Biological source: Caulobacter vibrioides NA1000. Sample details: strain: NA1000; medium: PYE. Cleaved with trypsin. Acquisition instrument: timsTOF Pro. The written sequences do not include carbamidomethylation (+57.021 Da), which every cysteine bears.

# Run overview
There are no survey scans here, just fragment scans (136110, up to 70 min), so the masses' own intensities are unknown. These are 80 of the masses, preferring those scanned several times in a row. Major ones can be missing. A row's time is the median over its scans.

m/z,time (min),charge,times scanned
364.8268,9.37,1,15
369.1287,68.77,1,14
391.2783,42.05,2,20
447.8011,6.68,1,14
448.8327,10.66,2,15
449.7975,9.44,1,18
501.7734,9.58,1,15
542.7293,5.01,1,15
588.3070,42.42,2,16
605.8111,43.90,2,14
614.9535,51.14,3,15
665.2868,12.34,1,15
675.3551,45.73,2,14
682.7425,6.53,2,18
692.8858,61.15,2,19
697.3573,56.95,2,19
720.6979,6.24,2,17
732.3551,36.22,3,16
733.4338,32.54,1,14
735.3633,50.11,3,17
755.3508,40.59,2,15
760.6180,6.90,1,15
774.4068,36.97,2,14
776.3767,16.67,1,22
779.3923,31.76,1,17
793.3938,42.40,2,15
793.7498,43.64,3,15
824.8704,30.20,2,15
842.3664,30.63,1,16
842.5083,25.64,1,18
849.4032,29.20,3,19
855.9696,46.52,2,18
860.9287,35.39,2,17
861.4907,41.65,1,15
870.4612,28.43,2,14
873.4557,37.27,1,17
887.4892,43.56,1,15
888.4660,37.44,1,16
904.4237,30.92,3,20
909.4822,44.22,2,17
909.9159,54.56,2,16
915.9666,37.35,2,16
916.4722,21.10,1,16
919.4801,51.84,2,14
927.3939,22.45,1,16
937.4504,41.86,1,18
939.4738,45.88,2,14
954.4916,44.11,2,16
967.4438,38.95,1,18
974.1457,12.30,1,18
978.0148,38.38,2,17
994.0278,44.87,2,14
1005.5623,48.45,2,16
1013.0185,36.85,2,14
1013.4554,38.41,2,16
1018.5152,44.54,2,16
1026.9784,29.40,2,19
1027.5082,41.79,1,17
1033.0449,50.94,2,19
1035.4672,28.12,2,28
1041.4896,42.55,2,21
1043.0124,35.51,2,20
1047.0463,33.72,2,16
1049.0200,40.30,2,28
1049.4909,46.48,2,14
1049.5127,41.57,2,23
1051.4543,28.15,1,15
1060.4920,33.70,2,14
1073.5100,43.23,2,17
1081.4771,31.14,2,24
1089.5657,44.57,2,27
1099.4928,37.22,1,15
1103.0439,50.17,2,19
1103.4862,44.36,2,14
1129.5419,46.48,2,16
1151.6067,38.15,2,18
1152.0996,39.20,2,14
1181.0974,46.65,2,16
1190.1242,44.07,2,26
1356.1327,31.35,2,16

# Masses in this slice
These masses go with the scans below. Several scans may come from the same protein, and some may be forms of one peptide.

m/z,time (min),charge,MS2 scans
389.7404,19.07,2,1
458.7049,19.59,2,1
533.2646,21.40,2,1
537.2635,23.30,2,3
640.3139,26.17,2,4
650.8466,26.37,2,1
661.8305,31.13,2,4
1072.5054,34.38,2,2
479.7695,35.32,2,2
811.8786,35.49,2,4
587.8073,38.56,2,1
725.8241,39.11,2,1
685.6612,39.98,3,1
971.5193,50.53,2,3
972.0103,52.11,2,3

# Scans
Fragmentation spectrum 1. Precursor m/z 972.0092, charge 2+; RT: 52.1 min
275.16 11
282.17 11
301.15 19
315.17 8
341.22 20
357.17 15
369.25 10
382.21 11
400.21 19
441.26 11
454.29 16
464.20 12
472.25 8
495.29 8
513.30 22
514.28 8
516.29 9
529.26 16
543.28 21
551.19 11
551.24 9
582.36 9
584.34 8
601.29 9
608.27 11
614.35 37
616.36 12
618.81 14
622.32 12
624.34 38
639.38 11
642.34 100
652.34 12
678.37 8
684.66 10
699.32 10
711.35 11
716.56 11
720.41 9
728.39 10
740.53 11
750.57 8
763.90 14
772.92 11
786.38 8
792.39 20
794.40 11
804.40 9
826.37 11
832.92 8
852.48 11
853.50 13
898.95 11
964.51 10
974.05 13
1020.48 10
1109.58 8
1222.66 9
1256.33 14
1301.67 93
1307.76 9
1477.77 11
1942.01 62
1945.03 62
Explained peaks:
y4 464.20
y5 551.24
y6 608.27
y8 792.39
y10 1020.48
y13 1301.67
b4 301.15
b5 400.21
b6 513.30
b7 642.34
b9 852.48
b13 1222.66
y15-NH3^2 763.90
b5-H2O 382.21
b6-H2O 495.29
b7-H2O 624.34
a7 614.35
int. VALG 341.22
int. VVLE 441.26
Likeliest peptide: GGSVVLEPLAQ[Deamidated]VALGSDSSR (confidence 98%)

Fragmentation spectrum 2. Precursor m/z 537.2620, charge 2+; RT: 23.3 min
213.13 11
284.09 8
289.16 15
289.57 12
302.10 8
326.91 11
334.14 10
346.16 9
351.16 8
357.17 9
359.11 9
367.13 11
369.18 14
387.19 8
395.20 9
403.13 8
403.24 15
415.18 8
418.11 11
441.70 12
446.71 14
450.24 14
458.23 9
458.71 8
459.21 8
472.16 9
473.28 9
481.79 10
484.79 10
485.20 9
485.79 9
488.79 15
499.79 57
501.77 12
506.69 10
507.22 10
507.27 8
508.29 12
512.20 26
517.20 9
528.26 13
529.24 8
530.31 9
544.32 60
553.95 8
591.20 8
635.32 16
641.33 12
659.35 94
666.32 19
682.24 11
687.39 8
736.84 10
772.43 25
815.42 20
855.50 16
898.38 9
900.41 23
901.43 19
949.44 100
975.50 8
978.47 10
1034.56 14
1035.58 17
Explained peaks:
y3 289.16
y5 473.28
y6 544.32
y7 659.35
y8 772.43
b3 302.10
b4 415.18
y7-H2O 641.33
b3-H2O 284.09
b5-H2O 512.20
a4 387.19
p-H2O^2 528.26
Likeliest peptide: EGDIDAAIGGR (confidence 99%)

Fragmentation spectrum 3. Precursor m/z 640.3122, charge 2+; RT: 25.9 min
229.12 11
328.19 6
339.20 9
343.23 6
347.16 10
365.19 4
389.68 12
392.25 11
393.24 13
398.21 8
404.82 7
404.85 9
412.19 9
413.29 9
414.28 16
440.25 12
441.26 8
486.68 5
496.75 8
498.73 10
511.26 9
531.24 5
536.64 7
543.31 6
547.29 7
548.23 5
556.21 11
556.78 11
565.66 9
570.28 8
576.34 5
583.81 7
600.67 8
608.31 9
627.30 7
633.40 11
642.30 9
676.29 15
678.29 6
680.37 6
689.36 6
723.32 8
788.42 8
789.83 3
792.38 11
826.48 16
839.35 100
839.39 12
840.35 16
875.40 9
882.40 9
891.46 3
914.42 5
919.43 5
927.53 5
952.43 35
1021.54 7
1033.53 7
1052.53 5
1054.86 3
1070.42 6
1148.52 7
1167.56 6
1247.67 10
Explained peaks:
y4 548.23
y5 676.29
y6 839.35
y7 952.43
b2 229.12
b3 328.19
b4 441.26
y9-H2O 1148.52
Likeliest peptide: IDVIYQQ[Deamidated]EDR (confidence 90%); IDVIYQ[Deamidated]QEDR (confidence 5%)
The site of the modification is ambiguous.

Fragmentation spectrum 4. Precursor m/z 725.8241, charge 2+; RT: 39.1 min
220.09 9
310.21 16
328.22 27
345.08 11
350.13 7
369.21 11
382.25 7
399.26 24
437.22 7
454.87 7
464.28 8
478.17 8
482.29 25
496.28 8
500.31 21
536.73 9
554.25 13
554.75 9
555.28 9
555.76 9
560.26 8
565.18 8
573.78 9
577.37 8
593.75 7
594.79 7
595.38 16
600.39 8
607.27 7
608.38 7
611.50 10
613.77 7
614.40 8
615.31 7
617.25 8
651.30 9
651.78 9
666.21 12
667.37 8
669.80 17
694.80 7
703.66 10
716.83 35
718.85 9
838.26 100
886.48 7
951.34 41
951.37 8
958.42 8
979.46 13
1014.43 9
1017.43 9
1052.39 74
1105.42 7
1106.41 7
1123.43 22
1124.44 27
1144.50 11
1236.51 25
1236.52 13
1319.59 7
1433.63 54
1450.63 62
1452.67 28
Explained peaks: -
Likeliest peptide: no peptide assigned

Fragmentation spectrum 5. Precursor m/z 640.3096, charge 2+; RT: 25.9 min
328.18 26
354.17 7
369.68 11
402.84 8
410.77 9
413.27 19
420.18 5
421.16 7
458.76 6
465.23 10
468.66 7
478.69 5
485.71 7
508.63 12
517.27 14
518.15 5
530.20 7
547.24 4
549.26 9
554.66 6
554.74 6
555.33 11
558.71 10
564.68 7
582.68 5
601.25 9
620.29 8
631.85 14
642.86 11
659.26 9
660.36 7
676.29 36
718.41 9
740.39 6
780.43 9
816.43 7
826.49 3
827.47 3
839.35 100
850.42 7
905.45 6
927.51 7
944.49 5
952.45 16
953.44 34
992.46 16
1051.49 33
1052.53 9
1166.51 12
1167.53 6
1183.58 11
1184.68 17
Explained peaks:
y4 547.24
y5 676.29
y6 839.35
y6^2 420.18
y7 952.45
y8 1051.49
b3 328.18
y5-NH3 659.26
Likeliest peptide: IDVIYQ[Deamidated]QEDR (confidence 50%); IDVIYQQ[Deamidated]EDR (confidence 45%)
The site of the modification is ambiguous.

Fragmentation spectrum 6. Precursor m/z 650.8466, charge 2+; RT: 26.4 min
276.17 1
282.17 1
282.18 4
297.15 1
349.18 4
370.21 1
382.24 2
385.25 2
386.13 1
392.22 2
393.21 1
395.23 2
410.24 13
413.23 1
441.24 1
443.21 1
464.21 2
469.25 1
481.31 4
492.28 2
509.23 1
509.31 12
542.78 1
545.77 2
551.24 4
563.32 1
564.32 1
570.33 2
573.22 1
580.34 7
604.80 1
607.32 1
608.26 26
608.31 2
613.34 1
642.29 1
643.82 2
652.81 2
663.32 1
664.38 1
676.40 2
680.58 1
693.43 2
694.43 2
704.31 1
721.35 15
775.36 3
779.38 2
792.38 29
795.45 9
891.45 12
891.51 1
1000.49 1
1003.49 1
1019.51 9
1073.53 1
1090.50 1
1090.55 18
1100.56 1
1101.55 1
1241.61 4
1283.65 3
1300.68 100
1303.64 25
Against scan 1, the neutral mass is about 642.33 Da lighter. Recurring here: scan 1's y4, y5, y6 and y8. Shifted by that mass: scan 1's b13 to 580.34 (b6 here).
Explained peaks:
y3 349.18
y4 464.21
y5 551.24
y6 608.26
y7 721.35
y8 792.38
y9 891.45
y10 1019.51
y11 1090.55
y11^2 545.77
b3 282.18
b4 410.24
b5 509.31
b6 580.34
y7-NH3 704.31
y8-NH3 775.36
b4-NH3 393.21
b5-NH3 492.28
b6-NH3 563.32
b7-NH3 676.40
a4 382.24
a5 481.31
p 1300.68
int. AQVA 370.21
Likeliest peptide: PLAQVALGSDSSR (confidence 99%)

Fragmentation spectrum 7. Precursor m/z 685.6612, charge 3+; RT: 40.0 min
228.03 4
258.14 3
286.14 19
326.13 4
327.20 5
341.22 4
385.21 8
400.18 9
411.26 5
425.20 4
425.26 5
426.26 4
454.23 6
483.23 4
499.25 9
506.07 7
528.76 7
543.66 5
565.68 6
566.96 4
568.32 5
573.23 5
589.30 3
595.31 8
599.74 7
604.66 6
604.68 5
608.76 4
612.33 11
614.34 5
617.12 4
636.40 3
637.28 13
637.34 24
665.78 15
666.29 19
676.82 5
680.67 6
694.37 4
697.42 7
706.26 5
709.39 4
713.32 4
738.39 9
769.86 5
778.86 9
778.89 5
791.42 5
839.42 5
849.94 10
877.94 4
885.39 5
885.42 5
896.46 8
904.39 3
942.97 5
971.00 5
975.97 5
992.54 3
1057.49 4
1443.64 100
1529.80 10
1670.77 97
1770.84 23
Explained peaks:
y3 425.26
y5 637.34
y6 738.39
y7 839.42
y8 896.46
y9^2 528.76
y10^2 608.76
y11^2 637.28
y12^2 665.78
y13 1443.64
y14^2 778.86
y15 1670.77
y16^2 885.42
b3 286.14
b4 385.21
b5 499.25
b6 612.33
y13-H2O^2 713.32
y14-H2O^2 769.86
b6-NH3 595.31
a3 258.14
int. LVN 327.20
int. NIL 341.22
Likeliest peptide: DGLVNILGGCCGTTPDHIR (confidence 99%)

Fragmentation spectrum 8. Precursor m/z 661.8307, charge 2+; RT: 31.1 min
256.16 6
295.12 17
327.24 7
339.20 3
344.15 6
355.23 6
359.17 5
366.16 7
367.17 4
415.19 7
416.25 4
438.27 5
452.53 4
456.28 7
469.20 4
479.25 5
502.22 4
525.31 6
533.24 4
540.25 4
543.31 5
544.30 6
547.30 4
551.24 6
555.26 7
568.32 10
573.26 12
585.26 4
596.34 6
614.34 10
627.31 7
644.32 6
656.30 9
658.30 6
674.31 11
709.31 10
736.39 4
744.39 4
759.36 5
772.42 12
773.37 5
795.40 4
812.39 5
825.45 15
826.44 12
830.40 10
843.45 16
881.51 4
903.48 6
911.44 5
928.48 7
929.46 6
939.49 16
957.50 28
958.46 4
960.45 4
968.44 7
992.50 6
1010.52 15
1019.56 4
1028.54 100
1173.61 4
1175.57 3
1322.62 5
Explained peaks:
y2 295.12
y3 366.16
y5 551.24
y7 709.31
y10 968.44
b3 256.16
b4 355.23
b5 456.28
b6 543.31
b7 614.34
b9 772.42
b10 843.45
b11 957.50
b12 1028.54
y5-H2O 533.24
b5-H2O 438.27
b6-H2O 525.31
b7-H2O 596.34
b10-H2O 825.45
b11-H2O 939.49
b12-H2O 1010.52
a4 327.24
int. GTAN 344.15
Likeliest peptide: VVGVTSAGTANAFE (confidence 99%)

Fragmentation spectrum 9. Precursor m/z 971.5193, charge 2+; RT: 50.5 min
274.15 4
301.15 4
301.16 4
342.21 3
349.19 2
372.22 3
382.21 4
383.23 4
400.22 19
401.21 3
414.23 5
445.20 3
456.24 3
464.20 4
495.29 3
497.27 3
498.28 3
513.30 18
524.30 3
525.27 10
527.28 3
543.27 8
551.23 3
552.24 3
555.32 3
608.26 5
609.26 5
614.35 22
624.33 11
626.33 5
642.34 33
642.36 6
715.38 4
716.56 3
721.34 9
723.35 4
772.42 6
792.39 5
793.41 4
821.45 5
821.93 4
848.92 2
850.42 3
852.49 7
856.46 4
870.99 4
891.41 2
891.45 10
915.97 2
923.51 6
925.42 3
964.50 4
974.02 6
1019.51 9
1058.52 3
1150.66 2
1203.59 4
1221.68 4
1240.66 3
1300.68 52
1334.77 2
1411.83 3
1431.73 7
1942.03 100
Relative to scan 1, this peptide measures about 0.98 Da lighter. The peaks in common include scan 1's b5, b6, b7, b9, y4, y5, y6 and y8. Moved by the same mass: scan 1's b13 to 1221.68, y10 to 1019.51, y13 to 1300.68.
Explained peaks:
y3 349.19
y4 464.20
y5 551.23
y6 608.26
y7 721.34
y8 792.39
y9 891.45
y10 1019.51
y13 1300.68
y14^2 715.38
y16^2 821.45
y17^2 870.99
b4 301.15
b5 400.22
b6 513.30
b7 642.34
b9 852.49
b10 923.51
b12 1150.66
b13 1221.68
b14 1334.77
b5-H2O 382.21
b6-H2O 495.29
b7-H2O 624.33
a5 372.22
a7 614.35
p 1942.03
Likeliest peptide: GGSVVLEPLAQVALGSDSSR (confidence 99%)

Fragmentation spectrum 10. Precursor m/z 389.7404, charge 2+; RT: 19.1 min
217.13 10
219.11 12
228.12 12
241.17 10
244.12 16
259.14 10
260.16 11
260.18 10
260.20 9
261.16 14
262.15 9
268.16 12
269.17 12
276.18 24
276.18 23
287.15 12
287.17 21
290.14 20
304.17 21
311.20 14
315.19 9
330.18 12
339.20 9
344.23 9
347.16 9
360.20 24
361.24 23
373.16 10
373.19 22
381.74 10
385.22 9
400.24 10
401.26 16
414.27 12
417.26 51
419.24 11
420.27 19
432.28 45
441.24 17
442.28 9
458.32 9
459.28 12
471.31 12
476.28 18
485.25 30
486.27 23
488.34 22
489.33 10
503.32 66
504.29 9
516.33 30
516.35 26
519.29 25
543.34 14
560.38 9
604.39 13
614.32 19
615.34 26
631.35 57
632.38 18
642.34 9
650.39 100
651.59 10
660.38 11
Explained peaks:
y2 260.20
y3 361.24
y4 432.28
y5 503.32
y6 650.39
b2 276.18
b5 519.29
b6 632.38
y4-H2O 414.27
b2-NH3 259.14
b3-NH3 330.18
b4-H2O 400.24
b6-NH3 615.34
Likeliest peptide: KFAATLK (confidence 90%)

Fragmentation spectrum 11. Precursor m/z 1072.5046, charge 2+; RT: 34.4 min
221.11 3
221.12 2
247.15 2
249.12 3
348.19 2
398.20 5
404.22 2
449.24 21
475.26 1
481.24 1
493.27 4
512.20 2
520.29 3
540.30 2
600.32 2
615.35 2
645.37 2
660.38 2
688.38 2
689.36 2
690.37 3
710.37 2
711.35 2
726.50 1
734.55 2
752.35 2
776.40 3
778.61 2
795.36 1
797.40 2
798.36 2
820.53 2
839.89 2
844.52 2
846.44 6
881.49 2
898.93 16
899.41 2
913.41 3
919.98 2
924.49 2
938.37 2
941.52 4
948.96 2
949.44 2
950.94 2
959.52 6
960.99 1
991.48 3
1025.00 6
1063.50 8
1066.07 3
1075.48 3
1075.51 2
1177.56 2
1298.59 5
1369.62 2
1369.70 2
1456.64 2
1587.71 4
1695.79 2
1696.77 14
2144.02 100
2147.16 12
Explained peaks:
y11 1298.59
y12 1369.62
y13 1456.64
y16 1695.79
y17^2 898.93
b2 249.12
b3 348.19
b4 449.24
b7 688.38
b9 846.44
b10 959.52
y16-NH3^2 839.89
b10-H2O 941.52
b16-NH3 1587.71
a7 660.38
p-H2O^2 1063.50
p 2144.02
Likeliest peptide: TFVTPAASALGDDTQETYTR (confidence 90%)

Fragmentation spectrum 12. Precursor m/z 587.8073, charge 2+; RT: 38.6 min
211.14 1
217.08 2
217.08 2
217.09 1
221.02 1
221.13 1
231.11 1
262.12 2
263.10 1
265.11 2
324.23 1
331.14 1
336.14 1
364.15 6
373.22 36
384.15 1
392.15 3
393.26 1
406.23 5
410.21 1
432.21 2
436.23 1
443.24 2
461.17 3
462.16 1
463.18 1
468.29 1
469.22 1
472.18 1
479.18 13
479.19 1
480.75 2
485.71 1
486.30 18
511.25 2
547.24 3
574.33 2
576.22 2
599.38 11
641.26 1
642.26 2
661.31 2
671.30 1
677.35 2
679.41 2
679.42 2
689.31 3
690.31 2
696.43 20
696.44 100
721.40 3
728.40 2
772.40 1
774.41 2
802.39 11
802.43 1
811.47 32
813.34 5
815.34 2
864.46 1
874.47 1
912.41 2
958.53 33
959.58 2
Explained peaks:
y3 373.22
y4 486.30
y5 599.38
y6 696.44
y7 811.47
y7^2 406.23
y8 958.53
b2 217.08
b3 364.15
b4 479.18
b5 576.22
b6 689.31
b7 802.39
y4-H2O 468.29
y6-NH3 679.41
b4-H2O 461.17
b6-H2O 671.30
a6 661.31
int. PL 211.14
int. FD 263.10
int. PLL 324.23
Likeliest peptide: SEFDPLLPTR (confidence 99%)

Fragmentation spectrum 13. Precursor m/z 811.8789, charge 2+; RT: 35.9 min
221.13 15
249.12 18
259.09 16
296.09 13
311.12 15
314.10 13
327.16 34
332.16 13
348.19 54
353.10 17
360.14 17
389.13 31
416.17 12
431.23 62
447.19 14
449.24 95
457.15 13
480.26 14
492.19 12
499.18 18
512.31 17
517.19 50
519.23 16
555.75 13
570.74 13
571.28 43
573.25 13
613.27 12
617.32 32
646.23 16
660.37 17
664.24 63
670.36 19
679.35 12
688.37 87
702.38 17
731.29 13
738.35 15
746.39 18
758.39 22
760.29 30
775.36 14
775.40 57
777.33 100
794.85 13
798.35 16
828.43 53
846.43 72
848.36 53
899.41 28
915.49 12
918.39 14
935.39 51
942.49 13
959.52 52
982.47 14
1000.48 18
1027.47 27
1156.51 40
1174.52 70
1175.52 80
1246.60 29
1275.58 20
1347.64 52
Relative to scan 11, the neutral mass is about 521.25 Da lighter. The peaks in common include scan 11's b2, b3, b4, b7, b9 and b10. Shifted by that mass: that scan's y11 to 777.33 (y7 here), y12 to 848.36 (y8 here), y13 to 935.39 (y9 here), y16 to 1174.52 (y12 here).
Explained peaks:
y4 492.19
y6 664.24
y7 777.33
y8 848.36
y9 935.39
y12 1174.52
y13 1275.58
b2 249.12
b3 348.19
b4 449.24
b6 617.32
b7 688.37
b8 775.40
b9 846.43
b10 959.52
b13 1246.60
b14 1347.64
y2-NH3 259.09
y3-NH3 360.14
y6-H2O 646.23
y7-NH3 760.29
y12-H2O 1156.51
b4-H2O 431.23
b7-H2O 670.36
b9-H2O 828.43
a2 221.13
a7 660.37
int. GDDT 389.13
y12 M+1 1175.52
Likeliest peptide: TFVTPAASALGDDTQE (confidence 99%)

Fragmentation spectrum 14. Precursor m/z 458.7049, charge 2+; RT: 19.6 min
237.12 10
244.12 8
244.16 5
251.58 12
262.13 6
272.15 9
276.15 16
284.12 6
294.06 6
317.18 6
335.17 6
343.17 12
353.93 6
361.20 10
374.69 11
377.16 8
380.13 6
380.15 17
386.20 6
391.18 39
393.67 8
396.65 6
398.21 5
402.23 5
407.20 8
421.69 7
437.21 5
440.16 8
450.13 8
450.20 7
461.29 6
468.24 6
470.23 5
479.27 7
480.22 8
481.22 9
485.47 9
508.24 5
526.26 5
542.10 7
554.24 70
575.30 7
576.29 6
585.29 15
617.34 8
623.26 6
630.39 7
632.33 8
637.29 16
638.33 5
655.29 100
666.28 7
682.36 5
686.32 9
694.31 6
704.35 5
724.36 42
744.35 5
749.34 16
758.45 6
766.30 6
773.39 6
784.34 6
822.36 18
Explained peaks:
y2 276.15
y3 391.18
y4 554.24
y5 655.29
y5-H2O 637.29
y6-H2O 784.34
b6-H2O 623.26
p-NH3^2 450.20
int. TYD 380.15
int. TYDK 508.24
Likeliest peptide: GGFTYDKE (confidence 95%)

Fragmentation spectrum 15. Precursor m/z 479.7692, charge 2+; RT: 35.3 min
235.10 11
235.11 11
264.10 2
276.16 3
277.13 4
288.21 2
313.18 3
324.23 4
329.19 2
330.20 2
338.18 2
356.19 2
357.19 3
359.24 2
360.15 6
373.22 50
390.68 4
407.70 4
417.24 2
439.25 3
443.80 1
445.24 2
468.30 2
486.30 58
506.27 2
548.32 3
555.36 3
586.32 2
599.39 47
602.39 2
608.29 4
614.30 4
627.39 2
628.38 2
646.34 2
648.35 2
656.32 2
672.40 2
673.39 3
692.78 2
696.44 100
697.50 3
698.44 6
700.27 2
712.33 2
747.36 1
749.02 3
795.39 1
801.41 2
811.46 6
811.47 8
Against scan 12, this peptide measures about 216.08 Da lighter. The peaks in common include that scan's y3, y4, y5, y6 and y7. Moved by the same mass: that scan's b5 to 360.15 (b3 here), b7 to 586.32 (b5 here).
Explained peaks:
y2 276.16
y3 373.22
y4 486.30
y5 599.39
y6 696.44
y7 811.47
b3 360.15
b5 586.32
y3-NH3 356.19
y4-H2O 468.30
a2 235.11
int. PLL 324.23
int. DPLL 439.25
Likeliest peptide: FDPLLPTR (confidence 99%)

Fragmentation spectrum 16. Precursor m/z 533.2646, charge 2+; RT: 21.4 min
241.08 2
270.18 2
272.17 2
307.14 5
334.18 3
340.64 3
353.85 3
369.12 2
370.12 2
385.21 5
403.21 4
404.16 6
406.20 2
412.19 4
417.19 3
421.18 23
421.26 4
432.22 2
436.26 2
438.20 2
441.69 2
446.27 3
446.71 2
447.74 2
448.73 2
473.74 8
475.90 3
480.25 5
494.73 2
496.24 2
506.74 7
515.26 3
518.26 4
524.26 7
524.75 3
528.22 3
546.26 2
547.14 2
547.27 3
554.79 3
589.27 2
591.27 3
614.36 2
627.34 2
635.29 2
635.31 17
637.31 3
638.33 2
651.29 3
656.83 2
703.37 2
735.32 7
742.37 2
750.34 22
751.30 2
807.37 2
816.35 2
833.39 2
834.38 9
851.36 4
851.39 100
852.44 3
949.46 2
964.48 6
Explained peaks:
y2 307.14
y3 421.18
y5 635.31
y6 750.34
y7 851.39
y8 964.48
y3-NH3 404.16
y7-H2O 833.39
y7-NH3 834.38
y7-H2O^2 417.19
y8-H2O^2 473.74
b6-H2O 627.34
b7-NH3 742.37
p-H2O^2 524.26
p-NH3^2 524.75
Likeliest peptide: TITDTLNCK (confidence 99%)

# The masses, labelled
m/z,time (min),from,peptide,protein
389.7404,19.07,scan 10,KFAATLK,Two-component response regulator protein (A0A0H3C8Y0)
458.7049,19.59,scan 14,GGFTYDKE,lptD
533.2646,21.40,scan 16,TITDTLNCK,Methionine synthase (A0A0H3CBH9)
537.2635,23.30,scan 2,EGDIDAAIGGR,Two-component response regulator protein (A0A0H3C8Y0)
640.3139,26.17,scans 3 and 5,IDVIYQQ[Deamidated]EDR (site uncertain),lptD
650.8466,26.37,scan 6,PLAQVALGSDSSR,lptD
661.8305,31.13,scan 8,VVGVTSAGTANAFE,lptD
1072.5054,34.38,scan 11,TFVTPAASALGDDTQETYTR,lptD
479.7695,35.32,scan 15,FDPLLPTR,lptD
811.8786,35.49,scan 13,TFVTPAASALGDDTQE,lptD
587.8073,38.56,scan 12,SEFDPLLPTR,lptD
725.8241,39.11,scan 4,unlabelled,-
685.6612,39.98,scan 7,DGLVNILGGCCGTTPDHIR,Methionine synthase (A0A0H3CBH9)
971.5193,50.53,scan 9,GGSVVLEPLAQVALGSDSSR,lptD
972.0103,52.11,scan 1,GGSVVLEPLAQ[Deamidated]VALGSDSSR,lptD

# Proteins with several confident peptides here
- Scans 1, 3, 5, 6, 8, 9, 11, 12, 13, 14 and 15: 9 peptides of LPS-assembly protein LptD (lptD, A0A0H3CA88). These scans cover residues 302-309, 402-415, 512-531, 551-570, 643-652 and 767-776 of its 809 residues.
- Scans 2 and 10: 2 peptides of Two-component response regulator protein (CCNA_01845, A0A0H3C8Y0). These scans cover residues 15-21 and 120-130 of its 177 residues.
- Scans 7 and 16: 2 peptides of Methionine synthase (CCNA_02222, A0A0H3CBH9). These scans cover residues 189-197 and 308-326 of its 358 residues.